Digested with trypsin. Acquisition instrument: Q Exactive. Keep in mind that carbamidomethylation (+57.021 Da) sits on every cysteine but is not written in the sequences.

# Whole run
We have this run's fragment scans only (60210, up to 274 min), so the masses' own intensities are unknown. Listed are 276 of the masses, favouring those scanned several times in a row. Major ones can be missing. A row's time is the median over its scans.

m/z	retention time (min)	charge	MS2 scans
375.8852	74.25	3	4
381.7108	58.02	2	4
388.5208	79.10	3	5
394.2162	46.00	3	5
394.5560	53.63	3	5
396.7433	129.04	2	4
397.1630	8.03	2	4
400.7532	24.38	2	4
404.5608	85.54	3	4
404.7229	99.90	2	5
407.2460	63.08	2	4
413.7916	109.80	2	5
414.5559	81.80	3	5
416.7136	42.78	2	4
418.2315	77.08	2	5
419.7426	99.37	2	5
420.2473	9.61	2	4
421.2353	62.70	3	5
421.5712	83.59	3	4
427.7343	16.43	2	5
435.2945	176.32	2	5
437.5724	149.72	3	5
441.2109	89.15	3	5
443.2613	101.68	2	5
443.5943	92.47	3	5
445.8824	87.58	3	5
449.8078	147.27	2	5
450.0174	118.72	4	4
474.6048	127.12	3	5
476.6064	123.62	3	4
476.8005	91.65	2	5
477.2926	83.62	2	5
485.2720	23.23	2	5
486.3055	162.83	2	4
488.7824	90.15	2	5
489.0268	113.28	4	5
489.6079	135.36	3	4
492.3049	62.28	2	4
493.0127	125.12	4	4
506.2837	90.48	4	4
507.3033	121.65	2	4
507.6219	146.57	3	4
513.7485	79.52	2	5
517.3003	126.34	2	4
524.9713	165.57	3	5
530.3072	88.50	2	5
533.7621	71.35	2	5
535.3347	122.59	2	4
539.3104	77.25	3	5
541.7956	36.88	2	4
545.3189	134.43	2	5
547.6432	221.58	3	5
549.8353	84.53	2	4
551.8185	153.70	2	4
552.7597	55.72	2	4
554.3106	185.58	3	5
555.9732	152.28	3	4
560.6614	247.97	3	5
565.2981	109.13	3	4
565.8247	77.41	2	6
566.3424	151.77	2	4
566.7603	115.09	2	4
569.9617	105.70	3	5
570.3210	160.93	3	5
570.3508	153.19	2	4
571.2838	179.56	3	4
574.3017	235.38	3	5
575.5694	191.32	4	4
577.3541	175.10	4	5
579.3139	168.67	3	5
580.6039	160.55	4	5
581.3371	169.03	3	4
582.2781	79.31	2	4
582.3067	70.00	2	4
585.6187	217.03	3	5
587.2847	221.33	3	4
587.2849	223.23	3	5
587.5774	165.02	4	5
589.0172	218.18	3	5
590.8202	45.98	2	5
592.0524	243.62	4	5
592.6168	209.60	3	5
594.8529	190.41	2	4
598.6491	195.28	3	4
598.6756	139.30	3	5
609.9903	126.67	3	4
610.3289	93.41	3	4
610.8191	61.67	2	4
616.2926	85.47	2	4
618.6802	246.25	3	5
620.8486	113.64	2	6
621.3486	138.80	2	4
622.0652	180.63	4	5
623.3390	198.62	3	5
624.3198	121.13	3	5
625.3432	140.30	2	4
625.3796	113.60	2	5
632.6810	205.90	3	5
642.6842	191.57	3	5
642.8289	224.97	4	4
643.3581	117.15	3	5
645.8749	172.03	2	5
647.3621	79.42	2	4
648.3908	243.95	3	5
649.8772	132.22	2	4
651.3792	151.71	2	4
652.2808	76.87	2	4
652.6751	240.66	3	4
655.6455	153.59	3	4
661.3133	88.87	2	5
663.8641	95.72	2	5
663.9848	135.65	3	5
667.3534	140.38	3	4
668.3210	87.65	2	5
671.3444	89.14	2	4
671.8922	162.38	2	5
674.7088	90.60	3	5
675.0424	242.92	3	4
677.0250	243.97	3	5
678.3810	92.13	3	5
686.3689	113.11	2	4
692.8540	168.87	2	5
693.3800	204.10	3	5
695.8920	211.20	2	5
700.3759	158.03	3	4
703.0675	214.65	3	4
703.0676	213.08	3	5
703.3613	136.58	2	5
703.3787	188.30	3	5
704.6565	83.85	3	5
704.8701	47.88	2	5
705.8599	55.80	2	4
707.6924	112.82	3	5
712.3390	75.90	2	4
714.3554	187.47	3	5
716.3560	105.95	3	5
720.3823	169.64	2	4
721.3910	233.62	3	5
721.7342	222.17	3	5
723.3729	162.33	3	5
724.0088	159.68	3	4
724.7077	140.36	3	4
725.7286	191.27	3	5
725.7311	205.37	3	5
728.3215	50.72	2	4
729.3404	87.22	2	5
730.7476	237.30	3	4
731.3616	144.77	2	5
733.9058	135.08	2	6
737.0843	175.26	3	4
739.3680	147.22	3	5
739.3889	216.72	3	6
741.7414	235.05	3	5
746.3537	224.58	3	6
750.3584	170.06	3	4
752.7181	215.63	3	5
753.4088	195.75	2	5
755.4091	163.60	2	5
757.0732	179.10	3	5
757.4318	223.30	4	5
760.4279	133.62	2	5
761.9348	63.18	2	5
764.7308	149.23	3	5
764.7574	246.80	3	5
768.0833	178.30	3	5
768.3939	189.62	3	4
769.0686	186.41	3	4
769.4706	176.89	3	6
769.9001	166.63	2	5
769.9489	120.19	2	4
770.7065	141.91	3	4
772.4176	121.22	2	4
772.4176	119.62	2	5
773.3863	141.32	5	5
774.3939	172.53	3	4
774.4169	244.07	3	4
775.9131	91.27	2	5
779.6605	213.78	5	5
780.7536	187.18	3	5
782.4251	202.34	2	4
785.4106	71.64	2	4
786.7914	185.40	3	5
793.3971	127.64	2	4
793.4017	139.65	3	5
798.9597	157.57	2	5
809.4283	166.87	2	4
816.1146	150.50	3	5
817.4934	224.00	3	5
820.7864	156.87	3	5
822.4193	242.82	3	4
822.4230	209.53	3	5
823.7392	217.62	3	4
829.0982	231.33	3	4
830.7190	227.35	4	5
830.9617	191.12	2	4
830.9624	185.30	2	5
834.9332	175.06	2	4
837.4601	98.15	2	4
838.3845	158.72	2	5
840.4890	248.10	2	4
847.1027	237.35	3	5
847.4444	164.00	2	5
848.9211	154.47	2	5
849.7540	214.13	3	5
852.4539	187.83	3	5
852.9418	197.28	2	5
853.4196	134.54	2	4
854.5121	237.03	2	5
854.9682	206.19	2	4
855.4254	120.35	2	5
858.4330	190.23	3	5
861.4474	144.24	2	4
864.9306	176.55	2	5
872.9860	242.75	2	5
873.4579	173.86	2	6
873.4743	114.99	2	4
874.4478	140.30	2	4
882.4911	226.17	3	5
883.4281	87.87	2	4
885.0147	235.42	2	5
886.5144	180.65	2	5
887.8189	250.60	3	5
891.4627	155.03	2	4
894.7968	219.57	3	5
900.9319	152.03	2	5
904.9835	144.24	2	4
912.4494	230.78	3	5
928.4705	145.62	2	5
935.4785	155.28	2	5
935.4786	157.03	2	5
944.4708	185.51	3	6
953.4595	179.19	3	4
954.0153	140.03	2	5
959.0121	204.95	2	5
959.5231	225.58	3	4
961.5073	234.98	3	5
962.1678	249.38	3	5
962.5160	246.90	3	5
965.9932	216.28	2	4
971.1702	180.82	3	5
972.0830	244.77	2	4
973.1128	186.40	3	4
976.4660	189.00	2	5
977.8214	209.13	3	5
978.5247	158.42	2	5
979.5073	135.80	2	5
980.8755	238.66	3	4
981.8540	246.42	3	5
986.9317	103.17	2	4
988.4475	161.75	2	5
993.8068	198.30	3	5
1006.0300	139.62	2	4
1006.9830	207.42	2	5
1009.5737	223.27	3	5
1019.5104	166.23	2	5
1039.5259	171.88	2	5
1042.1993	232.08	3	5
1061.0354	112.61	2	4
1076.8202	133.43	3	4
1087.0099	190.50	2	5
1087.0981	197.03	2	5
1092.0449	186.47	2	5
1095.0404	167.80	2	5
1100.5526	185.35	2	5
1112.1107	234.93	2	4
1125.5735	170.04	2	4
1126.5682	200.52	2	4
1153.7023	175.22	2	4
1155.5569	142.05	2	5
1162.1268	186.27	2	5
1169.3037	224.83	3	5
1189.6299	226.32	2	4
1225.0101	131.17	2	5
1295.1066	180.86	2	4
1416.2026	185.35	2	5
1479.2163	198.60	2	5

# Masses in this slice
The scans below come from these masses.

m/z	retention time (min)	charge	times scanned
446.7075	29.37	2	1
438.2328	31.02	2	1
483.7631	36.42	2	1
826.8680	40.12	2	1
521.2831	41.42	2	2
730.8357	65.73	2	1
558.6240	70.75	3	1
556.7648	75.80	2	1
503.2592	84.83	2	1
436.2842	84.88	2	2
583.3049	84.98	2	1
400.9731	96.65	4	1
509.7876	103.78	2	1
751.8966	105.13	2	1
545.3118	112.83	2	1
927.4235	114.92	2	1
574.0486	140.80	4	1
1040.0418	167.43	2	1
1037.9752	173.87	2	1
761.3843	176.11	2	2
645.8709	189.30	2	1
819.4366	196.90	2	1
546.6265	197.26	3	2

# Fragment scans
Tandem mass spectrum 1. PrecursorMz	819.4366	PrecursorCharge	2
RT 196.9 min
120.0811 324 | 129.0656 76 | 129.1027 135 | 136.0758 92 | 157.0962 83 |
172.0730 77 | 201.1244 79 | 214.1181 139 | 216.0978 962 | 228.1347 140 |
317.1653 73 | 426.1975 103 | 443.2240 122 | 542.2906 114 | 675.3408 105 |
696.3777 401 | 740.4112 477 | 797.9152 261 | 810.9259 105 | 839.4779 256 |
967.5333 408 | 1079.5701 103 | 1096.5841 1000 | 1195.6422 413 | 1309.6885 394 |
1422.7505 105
Hits:
- TNLNVEQVFFSIAR [0.99]
Assignments:
740.4112,y6
839.4779,y7
967.5333,y8
1096.5841,y9
1195.6422,y10
1309.6885,y11
216.0978,b2
443.2240,b4
542.2906,b5
426.1975,b4-17
810.9259,precursor-17^2
201.1244,internal SI
214.1181,internal NV
228.1347,internal NL
120.0811,imm F

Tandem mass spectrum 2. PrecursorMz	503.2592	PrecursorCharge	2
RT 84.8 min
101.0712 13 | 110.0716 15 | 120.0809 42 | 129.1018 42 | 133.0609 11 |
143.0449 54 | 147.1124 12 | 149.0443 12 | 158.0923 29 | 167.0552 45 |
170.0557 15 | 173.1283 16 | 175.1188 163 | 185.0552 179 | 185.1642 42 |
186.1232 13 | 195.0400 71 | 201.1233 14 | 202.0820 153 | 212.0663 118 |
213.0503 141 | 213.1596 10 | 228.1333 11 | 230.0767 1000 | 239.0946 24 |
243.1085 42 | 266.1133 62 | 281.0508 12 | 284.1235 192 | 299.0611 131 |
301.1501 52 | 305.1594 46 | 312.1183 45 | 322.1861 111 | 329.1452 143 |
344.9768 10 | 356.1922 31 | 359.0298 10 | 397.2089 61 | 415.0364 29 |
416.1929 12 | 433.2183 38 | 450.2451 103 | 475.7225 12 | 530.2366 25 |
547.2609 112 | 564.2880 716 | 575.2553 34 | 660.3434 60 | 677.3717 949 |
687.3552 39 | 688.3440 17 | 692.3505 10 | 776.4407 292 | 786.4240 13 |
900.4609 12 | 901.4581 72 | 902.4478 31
Hits:
- DNVLNQFR [0.95]
Assignments:
175.1188,y1
322.1861,y2
450.2451,y3
564.2880,y4
677.3717,y5
776.4407,y6
230.0767,b2
329.1452,b3
158.0923,y1-17
305.1594,y2-17
433.2183,y3-17
547.2609,y4-17
660.3434,y5-17
212.0663,b2-18
213.0503,b2-17
312.1183,b3-17
202.0820,a2
301.1501,a3
185.1642,internal VL-28
213.1596,internal VL
228.1333,internal LN
243.1085,internal NQ
356.1922,internal LNQ
101.0712,imm Q
120.0809,imm F

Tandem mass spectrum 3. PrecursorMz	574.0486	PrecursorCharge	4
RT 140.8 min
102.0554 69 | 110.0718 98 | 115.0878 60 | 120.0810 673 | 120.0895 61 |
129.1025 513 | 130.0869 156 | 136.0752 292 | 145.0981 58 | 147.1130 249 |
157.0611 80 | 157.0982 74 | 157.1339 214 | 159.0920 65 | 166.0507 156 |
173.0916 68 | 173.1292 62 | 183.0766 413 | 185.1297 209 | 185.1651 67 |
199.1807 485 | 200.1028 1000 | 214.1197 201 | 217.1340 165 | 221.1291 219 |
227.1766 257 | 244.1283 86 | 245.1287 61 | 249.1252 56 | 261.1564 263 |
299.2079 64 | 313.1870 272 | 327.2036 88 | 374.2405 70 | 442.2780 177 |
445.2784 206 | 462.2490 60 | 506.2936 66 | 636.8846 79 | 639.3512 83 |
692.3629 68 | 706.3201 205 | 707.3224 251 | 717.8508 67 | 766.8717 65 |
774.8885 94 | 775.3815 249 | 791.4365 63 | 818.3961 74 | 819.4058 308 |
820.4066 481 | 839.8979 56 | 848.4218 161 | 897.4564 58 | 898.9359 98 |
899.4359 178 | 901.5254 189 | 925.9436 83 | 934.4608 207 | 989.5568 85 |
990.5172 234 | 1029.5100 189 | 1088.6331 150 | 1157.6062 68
Hits: no peptide assigned

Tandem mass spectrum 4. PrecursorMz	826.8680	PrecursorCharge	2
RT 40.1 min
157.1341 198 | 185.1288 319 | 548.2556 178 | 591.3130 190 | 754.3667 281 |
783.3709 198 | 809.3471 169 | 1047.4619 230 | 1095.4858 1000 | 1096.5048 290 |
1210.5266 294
Hits:
- LAEEDPDEYSNKDK [0.90]
Assignments:
591.3130,y5
754.3667,y6
1095.4858,y9
548.2556,y9^2
1210.5266,y10
185.1288,b2
157.1341,a2

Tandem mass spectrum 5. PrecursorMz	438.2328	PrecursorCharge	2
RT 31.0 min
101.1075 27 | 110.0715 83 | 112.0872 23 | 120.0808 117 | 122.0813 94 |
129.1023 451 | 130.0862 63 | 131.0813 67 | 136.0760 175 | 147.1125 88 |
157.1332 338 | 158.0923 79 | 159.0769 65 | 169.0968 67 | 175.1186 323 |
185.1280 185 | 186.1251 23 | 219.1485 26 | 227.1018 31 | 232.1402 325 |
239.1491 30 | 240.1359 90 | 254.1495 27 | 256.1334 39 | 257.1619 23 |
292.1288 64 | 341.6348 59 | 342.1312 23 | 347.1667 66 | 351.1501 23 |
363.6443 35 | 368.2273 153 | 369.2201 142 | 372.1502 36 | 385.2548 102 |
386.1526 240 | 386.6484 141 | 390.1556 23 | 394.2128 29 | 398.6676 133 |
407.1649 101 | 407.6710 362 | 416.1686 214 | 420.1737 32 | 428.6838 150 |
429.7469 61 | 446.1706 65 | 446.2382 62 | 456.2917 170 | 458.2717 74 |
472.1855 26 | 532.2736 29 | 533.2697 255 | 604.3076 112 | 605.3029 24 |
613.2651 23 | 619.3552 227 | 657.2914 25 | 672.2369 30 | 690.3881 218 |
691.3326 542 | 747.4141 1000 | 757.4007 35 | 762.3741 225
Hits:
- LASASVDGR [0.99]
Assignments:
175.1186,y1
232.1402,y2
347.1667,y3
446.2382,y4
533.2697,y5
604.3076,y6
691.3326,y7
762.3741,y8
185.1280,b2
158.0923,y1-17
254.1495,b3-18
157.1332,a2
112.0872,imm R-17
Likely co-fragmented peptide: KGAYAPLR [z=2] - b2 186.1251, b3 257.1619, y3 385.2548, y4 456.2917, y5 619.3552, y6 690.3881, y7 747.4141

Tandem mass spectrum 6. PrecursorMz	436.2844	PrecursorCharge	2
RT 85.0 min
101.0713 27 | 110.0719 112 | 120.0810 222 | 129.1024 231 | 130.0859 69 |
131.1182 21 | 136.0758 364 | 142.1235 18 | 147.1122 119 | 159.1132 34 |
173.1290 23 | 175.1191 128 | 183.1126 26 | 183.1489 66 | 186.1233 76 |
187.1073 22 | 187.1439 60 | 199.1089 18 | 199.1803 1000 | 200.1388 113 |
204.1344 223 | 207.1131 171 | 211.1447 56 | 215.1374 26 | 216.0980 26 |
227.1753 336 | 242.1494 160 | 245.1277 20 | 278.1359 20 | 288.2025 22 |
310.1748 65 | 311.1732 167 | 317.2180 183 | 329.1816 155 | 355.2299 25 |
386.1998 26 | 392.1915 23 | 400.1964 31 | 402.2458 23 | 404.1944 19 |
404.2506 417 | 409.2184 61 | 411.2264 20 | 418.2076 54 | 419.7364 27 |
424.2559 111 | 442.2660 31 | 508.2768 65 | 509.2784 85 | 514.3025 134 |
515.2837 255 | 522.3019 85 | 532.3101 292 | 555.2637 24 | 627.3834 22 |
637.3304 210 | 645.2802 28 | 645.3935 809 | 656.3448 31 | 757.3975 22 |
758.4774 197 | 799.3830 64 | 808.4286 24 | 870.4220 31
Hits:
- LLIQSLGK [0.99]
Assignments:
147.1122,y1
204.1344,y2
317.2180,y3
404.2506,y4
532.3101,y5
645.3935,y6
758.4774,y7
227.1753,b2
129.1024,y1-18
130.0859,y1-17
186.1233,y2-18
187.1073,y2-17
514.3025,y5-18
515.2837,y5-17
627.3834,y6-18
199.1803,a2
216.0980,internal QS
242.1494,internal IQ
311.1732,internal IQS-18
329.1816,internal IQS
442.2660,internal LIQS
101.0713,imm Q

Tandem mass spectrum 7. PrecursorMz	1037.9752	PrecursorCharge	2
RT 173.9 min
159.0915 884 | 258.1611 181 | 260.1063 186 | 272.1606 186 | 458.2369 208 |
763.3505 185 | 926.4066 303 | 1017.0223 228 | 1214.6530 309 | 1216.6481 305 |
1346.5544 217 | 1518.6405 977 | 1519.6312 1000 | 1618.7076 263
Hits:
- TGLWVGDCFIYNNSSWR [0.45]
- TGIWVGDCFIYNNSSWR [0.45]
Mass alone cannot separate the I and L versions.
Assignments (first sequence):
763.3505,y6
926.4066,y7
1518.6405,y12
272.1606,b3
458.2369,b4
159.0915,imm W
1519.6312,y12 iso1

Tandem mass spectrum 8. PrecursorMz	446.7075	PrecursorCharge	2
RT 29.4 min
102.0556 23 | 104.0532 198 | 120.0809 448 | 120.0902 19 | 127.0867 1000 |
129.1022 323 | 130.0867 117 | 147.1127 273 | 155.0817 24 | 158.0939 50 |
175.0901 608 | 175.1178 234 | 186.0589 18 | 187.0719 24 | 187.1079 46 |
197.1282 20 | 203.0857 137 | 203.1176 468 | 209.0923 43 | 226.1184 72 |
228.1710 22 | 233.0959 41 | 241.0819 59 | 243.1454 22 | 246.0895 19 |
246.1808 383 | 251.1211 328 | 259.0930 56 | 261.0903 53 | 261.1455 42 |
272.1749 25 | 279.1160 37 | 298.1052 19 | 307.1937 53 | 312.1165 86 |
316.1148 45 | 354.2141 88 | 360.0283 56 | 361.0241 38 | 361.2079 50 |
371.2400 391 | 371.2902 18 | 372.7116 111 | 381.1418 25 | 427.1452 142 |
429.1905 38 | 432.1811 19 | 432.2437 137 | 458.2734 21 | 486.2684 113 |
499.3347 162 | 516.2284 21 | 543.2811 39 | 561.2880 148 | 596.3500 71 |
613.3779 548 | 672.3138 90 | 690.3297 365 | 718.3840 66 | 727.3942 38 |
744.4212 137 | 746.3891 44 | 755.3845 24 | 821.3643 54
Hits:
- AMEEADVK [0.99]
Assignments:
147.1127,y1
246.1808,y2
361.2079,y3
432.2437,y4
561.2880,y5
690.3297,y6
821.3643,y7
203.0857,b2
129.1022,y1-18
130.0867,y1-17
228.1710,y2-18
543.2811,y5-18
672.3138,y6-18
175.0901,a2
298.1052,internal EAD-18
316.1148,internal EAD
102.0556,imm E
104.0532,imm M

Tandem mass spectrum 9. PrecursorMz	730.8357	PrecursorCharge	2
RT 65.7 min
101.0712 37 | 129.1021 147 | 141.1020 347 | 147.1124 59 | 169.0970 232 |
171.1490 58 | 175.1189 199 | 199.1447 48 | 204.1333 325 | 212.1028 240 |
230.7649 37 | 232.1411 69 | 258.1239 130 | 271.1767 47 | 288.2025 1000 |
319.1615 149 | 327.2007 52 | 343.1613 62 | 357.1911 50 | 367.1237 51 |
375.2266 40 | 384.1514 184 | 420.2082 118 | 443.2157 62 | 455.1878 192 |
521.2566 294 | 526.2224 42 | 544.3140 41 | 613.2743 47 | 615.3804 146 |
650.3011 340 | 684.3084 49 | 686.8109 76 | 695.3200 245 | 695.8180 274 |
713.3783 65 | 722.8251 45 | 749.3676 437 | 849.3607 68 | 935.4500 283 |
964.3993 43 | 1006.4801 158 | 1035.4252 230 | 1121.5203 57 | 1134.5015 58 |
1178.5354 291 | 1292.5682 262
Hits:
- APNGDAWVETTDGK [0.99]
Assignments:
147.1124,y1
204.1333,y2
319.1615,y3
420.2082,y4
521.2566,y5
650.3011,y6
749.3676,y7
935.4500,y8
1006.4801,y9
1121.5203,y10
1178.5354,y11
1292.5682,y12
695.3200,y13^2
169.0970,b2
455.1878,b5
526.2224,b6
129.1021,y1-18
686.8109,y13-17^2
141.1020,a2
212.1028,internal PN
258.1239,internal AW
357.1911,internal AWV
384.1514,internal PNGD
695.8180,y13^2 iso1

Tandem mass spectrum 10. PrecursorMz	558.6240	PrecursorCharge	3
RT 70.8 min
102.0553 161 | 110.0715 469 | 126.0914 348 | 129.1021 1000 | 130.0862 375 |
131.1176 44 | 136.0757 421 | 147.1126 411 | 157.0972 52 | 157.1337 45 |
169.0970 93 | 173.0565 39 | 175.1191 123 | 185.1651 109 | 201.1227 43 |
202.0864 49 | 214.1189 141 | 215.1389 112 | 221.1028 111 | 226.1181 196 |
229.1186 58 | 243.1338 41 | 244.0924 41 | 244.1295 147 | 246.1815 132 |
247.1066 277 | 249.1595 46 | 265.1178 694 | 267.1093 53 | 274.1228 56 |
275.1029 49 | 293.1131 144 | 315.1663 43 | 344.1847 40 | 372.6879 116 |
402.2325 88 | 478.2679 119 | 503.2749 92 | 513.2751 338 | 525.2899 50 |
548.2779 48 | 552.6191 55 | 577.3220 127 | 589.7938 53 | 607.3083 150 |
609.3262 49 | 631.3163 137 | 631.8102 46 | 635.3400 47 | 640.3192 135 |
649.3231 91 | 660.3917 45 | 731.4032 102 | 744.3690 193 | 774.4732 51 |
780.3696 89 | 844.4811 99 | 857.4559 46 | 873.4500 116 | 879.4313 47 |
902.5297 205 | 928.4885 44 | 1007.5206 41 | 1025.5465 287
Hits:
- EYLDKPALHETMVK [0.99]
Assignments:
147.1126,y1
246.1815,y2
478.2679,y4
607.3083,y5
744.3690,y6
372.6879,y6^2
857.4559,y7
928.4885,y8
1025.5465,y9
513.2751,y9^2
577.3220,y10^2
293.1131,b2
649.3231,b5
129.1021,y1-18
130.0862,y1-17
275.1029,b2-18
589.7938,b10-18^2
640.3192,b11-18^2
102.0553,a1
265.1178,a2
552.6191,precursor-18^3
169.0970,internal PA
201.1227,internal LD-28
229.1186,internal LD
244.1295,internal DK
267.1093,internal HE
548.2779,internal PALHE
110.0715,imm H
136.0757,imm Y

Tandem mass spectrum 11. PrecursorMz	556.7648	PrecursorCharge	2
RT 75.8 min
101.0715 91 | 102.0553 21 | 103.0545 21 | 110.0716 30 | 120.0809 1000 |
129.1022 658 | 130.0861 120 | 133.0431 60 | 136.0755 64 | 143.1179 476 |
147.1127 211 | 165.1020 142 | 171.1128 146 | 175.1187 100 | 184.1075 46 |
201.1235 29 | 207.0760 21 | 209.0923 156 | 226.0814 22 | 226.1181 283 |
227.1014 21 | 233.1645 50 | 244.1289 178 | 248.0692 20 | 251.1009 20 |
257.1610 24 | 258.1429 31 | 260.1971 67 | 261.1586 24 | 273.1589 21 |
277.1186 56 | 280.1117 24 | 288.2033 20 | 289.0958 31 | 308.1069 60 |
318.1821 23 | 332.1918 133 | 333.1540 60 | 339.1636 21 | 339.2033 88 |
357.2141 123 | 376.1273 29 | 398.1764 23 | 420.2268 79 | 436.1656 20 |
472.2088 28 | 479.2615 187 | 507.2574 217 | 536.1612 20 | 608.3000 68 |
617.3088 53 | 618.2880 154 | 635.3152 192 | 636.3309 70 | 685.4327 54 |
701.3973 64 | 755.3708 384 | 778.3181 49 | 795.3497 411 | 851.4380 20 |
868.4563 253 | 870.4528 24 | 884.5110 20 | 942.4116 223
Hits:
- GLFCQSCIK [0.99]
Assignments:
147.1127,y1
260.1971,y2
420.2268,y3
507.2574,y4
635.3152,y5
795.3497,y6
398.1764,y6^2
942.4116,y7
171.1128,b2
318.1821,b3
129.1022,y1-18
130.0861,y1-17
617.3088,y5-18
618.2880,y5-17
778.3181,y6-17
143.1179,a2
233.1645,internal LF-28
248.0692,internal SC
261.1586,internal LF
280.1117,internal FC-28
289.0958,internal CQ
308.1069,internal FC
376.1273,internal CQS
436.1656,internal FCQ
536.1612,internal CQSC
101.0715,imm Q
120.0809,imm F
133.0431,imm C(cam)

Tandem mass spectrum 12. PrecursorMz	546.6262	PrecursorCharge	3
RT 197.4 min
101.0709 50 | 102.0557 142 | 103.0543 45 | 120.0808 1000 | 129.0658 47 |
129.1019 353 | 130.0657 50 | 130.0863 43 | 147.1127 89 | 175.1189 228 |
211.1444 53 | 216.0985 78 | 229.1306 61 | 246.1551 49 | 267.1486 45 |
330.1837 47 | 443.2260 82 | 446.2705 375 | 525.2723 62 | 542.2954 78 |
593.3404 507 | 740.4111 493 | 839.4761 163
The same neutral mass as scan 1, in a different charge state. Recurring here: that scan's b2, b4, b5, y6 and y7.
Hits:
- TNLNVEQVFFSIAR [0.99]
Assignments:
175.1189,y1
246.1551,y2
446.2705,y4
593.3404,y5
740.4111,y6
839.4761,y7
216.0985,b2
443.2260,b4
542.2954,b5
229.1306,y2-17
525.2723,b5-17
101.0709,imm Q
102.0557,imm E
120.0808,imm F

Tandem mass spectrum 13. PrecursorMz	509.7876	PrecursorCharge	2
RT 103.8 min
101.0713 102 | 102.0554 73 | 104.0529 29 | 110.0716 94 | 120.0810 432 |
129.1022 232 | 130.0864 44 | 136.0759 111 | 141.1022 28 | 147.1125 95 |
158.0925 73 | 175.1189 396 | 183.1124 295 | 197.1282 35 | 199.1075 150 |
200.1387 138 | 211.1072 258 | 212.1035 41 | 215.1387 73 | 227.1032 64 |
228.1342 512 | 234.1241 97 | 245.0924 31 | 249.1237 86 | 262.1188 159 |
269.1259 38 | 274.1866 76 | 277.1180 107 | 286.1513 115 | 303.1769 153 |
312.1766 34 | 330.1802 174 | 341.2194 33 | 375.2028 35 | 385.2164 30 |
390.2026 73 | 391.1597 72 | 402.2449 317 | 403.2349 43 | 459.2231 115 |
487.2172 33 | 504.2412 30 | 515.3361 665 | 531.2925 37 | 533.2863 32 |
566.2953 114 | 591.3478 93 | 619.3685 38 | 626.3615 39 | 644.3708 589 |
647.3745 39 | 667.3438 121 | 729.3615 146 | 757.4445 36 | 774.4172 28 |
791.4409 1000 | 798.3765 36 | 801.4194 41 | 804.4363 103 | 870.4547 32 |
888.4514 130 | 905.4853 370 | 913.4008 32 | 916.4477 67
Hits:
- LNFELVQR [0.99]
Assignments:
175.1189,y1
303.1769,y2
402.2449,y3
515.3361,y4
644.3708,y5
791.4409,y6
905.4853,y7
228.1342,b2
375.2028,b3
504.2412,b4
158.0925,y1-17
286.1513,y2-17
385.2164,y3-17
626.3615,y5-18
774.4172,y6-17
888.4514,y7-17
211.1072,b2-17
487.2172,b4-17
200.1387,a2
234.1241,internal NF-28
249.1237,internal FE-28
262.1188,internal NF
277.1180,internal FE
341.2194,internal LVQ
390.2026,internal FEL
391.1597,internal NFE
101.0713,imm Q
102.0554,imm E
120.0810,imm F

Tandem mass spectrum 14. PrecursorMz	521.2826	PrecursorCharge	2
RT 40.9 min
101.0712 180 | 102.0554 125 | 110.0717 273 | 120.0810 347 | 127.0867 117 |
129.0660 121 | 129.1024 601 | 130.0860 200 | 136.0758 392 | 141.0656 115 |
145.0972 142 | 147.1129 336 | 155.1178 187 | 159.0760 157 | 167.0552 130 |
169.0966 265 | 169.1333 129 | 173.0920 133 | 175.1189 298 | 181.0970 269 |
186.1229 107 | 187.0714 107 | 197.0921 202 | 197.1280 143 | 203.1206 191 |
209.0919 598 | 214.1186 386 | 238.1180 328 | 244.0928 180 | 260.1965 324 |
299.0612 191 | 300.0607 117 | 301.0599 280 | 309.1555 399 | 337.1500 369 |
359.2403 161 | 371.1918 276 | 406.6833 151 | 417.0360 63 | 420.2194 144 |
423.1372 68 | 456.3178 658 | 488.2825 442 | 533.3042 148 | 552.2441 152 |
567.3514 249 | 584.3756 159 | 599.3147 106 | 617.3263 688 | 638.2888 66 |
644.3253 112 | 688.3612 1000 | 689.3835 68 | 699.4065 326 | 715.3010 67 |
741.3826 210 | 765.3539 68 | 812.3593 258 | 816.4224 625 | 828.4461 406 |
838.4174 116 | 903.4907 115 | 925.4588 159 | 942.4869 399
Hits:
- VNEDQPVLK [0.99]
Assignments:
147.1129,y1
260.1965,y2
456.3178,y4
584.3756,y5
699.4065,y6
828.4461,y7
942.4869,y8
214.1186,b2
129.1024,y1-18
130.0860,y1-17
567.3514,y5-17
925.4588,y8-17
197.0921,b2-17
186.1229,a2
101.0712,imm Q
102.0554,imm E

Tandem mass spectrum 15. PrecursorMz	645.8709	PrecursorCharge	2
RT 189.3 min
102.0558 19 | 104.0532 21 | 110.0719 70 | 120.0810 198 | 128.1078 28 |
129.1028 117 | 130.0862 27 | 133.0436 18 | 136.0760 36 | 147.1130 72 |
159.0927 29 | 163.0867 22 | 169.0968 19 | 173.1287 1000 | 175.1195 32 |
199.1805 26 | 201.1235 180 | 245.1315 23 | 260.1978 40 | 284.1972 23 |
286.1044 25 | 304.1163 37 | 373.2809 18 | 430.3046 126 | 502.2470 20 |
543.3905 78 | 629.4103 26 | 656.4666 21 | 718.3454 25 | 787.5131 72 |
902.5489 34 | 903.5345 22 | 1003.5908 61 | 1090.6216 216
Hits:
- SISTDMLLGLLK [0.99]
Assignments:
147.1130,y1
260.1978,y2
373.2809,y3
430.3046,y4
543.3905,y5
656.4666,y6
787.5131,y7
902.5489,y8
1003.5908,y9
1090.6216,y10
201.1235,b2
129.1028,y1-18
130.0862,y1-17
173.1287,a2
245.1315,internal ML
284.1972,internal LLG
286.1044,internal STD-18
304.1163,internal STD
104.0532,imm M

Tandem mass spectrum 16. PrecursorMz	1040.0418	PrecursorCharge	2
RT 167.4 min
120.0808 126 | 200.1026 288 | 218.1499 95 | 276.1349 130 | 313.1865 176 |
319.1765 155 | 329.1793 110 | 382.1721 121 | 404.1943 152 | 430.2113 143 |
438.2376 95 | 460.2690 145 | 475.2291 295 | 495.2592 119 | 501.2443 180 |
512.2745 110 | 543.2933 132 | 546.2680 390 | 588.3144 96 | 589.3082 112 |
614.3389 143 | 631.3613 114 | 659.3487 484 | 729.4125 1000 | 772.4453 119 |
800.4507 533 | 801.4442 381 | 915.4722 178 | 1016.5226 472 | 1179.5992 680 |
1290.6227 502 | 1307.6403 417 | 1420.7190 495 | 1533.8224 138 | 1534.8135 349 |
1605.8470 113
Hits:
- AAGFQALIQYTDAPTALEAK [0.99]
Assignments:
218.1499,y2
460.2690,y4
729.4125,y7
800.4507,y8
915.4722,y9
1016.5226,y10
1179.5992,y11
1307.6403,y12
1420.7190,y13
1533.8224,y14
200.1026,b3
475.2291,b5
546.2680,b6
659.3487,b7
772.4453,b8
329.1793,y3-18
614.3389,y6-18
1290.6227,y12-17
276.1349,internal FQ
313.1865,internal QAL
404.1943,internal AGFQ
512.2745,internal PTALE
120.0808,imm F

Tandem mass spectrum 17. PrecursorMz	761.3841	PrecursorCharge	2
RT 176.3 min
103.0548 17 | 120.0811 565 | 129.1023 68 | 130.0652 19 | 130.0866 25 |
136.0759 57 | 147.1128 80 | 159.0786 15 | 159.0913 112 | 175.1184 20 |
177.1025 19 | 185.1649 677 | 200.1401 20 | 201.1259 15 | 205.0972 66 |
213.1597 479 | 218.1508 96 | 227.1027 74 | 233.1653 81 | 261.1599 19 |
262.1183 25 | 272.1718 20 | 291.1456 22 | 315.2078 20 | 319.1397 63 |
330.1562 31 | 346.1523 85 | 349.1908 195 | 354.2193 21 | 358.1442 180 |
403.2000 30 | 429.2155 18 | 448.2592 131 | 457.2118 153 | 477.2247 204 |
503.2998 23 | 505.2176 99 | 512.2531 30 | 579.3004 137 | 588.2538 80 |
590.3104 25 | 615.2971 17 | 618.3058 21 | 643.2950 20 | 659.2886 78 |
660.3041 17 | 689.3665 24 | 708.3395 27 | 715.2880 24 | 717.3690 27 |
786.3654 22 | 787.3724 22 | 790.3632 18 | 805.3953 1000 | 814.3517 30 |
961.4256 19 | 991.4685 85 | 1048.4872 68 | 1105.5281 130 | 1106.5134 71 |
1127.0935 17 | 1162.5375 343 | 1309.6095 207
Hits:
- VLFGGGWPEMVMAK [0.99]
Assignments:
147.1128,y1
218.1508,y2
349.1908,y3
448.2592,y4
579.3004,y5
708.3395,y6
805.3953,y7
403.2000,y7^2
991.4685,y8
1048.4872,y9
1105.5281,y10
1162.5375,y11
1309.6095,y12
213.1597,b2
717.3690,b7
129.1023,y1-18
130.0866,y1-17
200.1401,y2-18
201.1259,y2-17
185.1649,a2
177.1025,internal FG-28
205.0972,internal FG
227.1027,internal PE
233.1653,internal LF-28
261.1599,internal LF
262.1183,internal FGG
319.1397,internal FGGG
358.1442,internal PEM
457.2118,internal PEMV
588.2538,internal PEMVM
659.2886,internal PEMVMA
120.0811,imm F
159.0913,imm W

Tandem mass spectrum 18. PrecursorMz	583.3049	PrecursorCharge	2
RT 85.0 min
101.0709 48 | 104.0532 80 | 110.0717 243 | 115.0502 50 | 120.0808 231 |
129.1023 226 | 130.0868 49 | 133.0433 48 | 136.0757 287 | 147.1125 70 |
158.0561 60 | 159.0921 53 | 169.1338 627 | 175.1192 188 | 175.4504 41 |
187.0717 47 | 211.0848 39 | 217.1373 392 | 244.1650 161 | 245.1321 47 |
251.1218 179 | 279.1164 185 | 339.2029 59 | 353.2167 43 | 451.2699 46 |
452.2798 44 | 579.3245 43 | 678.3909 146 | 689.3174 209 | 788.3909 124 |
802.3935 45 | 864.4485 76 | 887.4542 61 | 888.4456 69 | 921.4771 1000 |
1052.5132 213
Hits:
- LMGGEVQYIR [0.99]
Assignments:
175.1192,y1
451.2699,y3
579.3245,y4
678.3909,y5
864.4485,y7
921.4771,y8
1052.5132,y9
245.1321,b2
217.1373,a2
115.0502,internal GG
187.0717,internal GE
101.0709,imm Q
104.0532,imm M
136.0757,imm Y

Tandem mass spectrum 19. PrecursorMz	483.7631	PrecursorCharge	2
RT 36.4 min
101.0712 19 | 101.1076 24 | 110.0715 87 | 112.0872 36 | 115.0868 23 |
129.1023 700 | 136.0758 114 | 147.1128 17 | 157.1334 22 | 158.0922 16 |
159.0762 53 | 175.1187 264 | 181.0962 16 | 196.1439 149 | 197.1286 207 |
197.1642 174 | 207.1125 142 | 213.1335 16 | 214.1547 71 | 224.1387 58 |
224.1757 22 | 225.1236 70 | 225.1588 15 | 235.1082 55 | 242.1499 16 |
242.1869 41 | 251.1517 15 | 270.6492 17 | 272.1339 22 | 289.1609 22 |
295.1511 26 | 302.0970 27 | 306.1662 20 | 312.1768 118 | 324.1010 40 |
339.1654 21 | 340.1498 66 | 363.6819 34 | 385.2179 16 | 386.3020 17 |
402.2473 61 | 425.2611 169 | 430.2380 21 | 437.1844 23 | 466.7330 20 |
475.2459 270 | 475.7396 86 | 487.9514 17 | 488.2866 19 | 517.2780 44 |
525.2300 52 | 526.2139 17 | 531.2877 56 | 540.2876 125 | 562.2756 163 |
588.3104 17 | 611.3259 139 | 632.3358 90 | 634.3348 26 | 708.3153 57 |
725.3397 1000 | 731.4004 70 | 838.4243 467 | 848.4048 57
Hits:
- KIYCINR [0.99]
Assignments:
175.1187,y1
289.1609,y2
402.2473,y3
562.2756,y4
725.3397,y5
838.4243,y6
242.1869,b2
158.0922,y1-17
272.1339,y2-17
385.2179,y3-17
708.3153,y5-17
224.1757,b2-18
225.1588,b2-17
101.1076,a1
475.2459,precursor-17^2
324.1010,internal YC
437.1844,internal IYC
112.0872,imm R-17
136.0758,imm Y

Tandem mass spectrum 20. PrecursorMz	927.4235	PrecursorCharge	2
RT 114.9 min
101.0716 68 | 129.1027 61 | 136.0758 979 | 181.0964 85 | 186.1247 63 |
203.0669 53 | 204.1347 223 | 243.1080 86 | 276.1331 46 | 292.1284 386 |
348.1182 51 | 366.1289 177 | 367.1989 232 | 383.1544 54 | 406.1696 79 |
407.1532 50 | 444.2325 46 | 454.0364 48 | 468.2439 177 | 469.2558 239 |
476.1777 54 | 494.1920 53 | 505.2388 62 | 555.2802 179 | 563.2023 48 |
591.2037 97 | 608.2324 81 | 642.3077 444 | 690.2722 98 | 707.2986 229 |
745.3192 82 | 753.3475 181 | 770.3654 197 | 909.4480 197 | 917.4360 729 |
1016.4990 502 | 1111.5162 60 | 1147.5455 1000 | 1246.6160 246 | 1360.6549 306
Hits:
- SDYQNVMVFQSSTYGK [0.99]
Assignments:
204.1347,y2
367.1989,y3
468.2439,y4
555.2802,y5
642.3077,y6
770.3654,y7
917.4360,y8
1016.4990,y9
1147.5455,y10
1246.6160,y11
1360.6549,y12
203.0669,b2
366.1289,b3
494.1920,b4
608.2324,b5
707.2986,b6
129.1027,y1-18
186.1247,y2-18
753.3475,y7-17
348.1182,b3-18
476.1777,b4-18
591.2037,b5-17
690.2722,b6-17
243.1080,internal QN
276.1331,internal FQ
292.1284,internal YQ
406.1696,internal YQN
407.1532,internal DYQ
505.2388,internal YQNV
101.0716,imm Q
136.0758,imm Y

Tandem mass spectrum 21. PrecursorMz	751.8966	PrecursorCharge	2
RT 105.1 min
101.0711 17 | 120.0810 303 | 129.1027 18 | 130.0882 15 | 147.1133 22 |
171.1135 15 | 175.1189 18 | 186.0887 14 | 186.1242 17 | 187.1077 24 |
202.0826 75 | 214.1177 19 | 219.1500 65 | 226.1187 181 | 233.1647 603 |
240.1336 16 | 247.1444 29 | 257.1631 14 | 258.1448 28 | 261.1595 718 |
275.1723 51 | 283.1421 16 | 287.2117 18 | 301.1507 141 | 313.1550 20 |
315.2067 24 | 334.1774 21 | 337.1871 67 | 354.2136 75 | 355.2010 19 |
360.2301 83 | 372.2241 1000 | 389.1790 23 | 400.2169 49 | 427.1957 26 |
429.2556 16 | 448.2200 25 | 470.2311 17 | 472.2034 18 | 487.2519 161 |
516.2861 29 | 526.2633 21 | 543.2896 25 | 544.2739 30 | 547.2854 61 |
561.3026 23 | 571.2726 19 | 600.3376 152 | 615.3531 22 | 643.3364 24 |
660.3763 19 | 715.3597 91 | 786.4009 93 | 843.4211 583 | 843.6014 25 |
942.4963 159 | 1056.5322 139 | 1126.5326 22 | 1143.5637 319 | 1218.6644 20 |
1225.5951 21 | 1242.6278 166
Hits:
- IFVSNVGADIDPQK [0.99]
Assignments:
147.1133,y1
275.1723,y2
372.2241,y3
487.2519,y4
600.3376,y5
715.3597,y6
786.4009,y7
843.4211,y8
942.4963,y9
1056.5322,y10
1143.5637,y11
1242.6278,y12
261.1595,b2
360.2301,b3
561.3026,b5
660.3763,b6
129.1027,y1-18
130.0882,y1-17
257.1631,y2-18
258.1448,y2-17
354.2136,y3-18
355.2010,y3-17
470.2311,y4-17
1126.5326,y11-17
1225.5951,y12-17
429.2556,b4-18
543.2896,b5-18
544.2739,b5-17
643.3364,b6-17
233.1647,a2
186.1242,internal NV-28
187.1077,internal VS
202.0826,internal SN
214.1177,internal NV
219.1500,internal FV-28
226.1187,internal PQ
247.1444,internal FV
283.1421,internal VSN-18
301.1507,internal VSN
334.1774,internal FVS
400.2169,internal VSNV
448.2200,internal FVSN
101.0711,imm Q
120.0810,imm F

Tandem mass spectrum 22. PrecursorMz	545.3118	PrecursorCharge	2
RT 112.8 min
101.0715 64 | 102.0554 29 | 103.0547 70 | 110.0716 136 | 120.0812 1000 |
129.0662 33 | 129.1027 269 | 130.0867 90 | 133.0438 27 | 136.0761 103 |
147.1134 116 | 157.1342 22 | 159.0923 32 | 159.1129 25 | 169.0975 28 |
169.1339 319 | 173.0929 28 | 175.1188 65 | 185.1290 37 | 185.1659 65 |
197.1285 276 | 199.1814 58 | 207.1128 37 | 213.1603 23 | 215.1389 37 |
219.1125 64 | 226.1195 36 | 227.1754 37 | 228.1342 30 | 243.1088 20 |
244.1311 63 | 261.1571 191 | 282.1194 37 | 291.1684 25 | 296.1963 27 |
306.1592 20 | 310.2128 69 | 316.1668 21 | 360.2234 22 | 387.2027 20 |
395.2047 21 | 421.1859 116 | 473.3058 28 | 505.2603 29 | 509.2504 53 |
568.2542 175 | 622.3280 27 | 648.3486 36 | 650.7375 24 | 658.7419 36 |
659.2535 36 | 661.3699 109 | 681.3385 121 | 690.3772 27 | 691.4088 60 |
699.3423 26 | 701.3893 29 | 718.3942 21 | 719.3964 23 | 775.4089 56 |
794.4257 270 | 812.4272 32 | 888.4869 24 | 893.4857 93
Hits:
- VPVLIFCNK [0.99]
Assignments:
147.1134,y1
261.1571,y2
421.1859,y3
568.2542,y4
681.3385,y5
794.4257,y6
893.4857,y7
197.1285,b2
296.1963,b3
129.1027,y1-18
130.0867,y1-17
244.1311,y2-17
169.1339,a2
185.1659,internal VL-28
199.1814,internal LI-28
213.1603,internal VL
227.1754,internal LI
310.2128,internal PVL
120.0812,imm F
133.0438,imm C(cam)

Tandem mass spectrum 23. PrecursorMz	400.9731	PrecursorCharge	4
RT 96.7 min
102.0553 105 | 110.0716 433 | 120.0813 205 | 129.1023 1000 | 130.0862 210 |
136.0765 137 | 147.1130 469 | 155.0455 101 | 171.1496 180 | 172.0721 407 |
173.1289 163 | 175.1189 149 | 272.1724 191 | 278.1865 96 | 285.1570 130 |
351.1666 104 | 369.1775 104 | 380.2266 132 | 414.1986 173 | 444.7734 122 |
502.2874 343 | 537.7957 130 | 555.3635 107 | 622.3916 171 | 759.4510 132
Hits:
- IGNELDTVHFSLKK [0.90]
Assignments:
147.1130,y1
622.3916,y5
759.4510,y6
380.2266,y6^2
537.7957,y9^2
285.1570,b3
414.1986,b4
129.1023,y1-18
130.0862,y1-17
102.0553,imm E
110.0716,imm H
120.0813,imm F

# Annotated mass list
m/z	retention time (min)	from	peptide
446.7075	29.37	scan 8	AMEEADVK
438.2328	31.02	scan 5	LASASVDGR
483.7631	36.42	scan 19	KIYCINR
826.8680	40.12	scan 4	LAEEDPDEYSNKDK
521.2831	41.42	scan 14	VNEDQPVLK
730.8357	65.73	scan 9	APNGDAWVETTDGK
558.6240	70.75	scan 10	EYLDKPALHETMVK
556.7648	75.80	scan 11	GLFCQSCIK
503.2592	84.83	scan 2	DNVLNQFR
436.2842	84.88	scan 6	LLIQSLGK
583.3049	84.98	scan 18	LMGGEVQYIR
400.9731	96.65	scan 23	IGNELDTVHFSLKK
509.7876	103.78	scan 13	LNFELVQR
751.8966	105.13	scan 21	IFVSNVGADIDPQK
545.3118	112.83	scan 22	VPVLIFCNK
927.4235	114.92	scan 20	SDYQNVMVFQSSTYGK
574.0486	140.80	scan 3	unlabelled
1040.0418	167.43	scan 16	AAGFQALIQYTDAPTALEAK
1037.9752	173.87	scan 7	TGLWVGDCFIYNNSSWR (I or L uncertain)
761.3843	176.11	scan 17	VLFGGGWPEMVMAK
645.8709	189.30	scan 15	SISTDMLLGLLK
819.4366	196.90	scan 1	TNLNVEQVFFSIAR
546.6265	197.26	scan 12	TNLNVEQVFFSIAR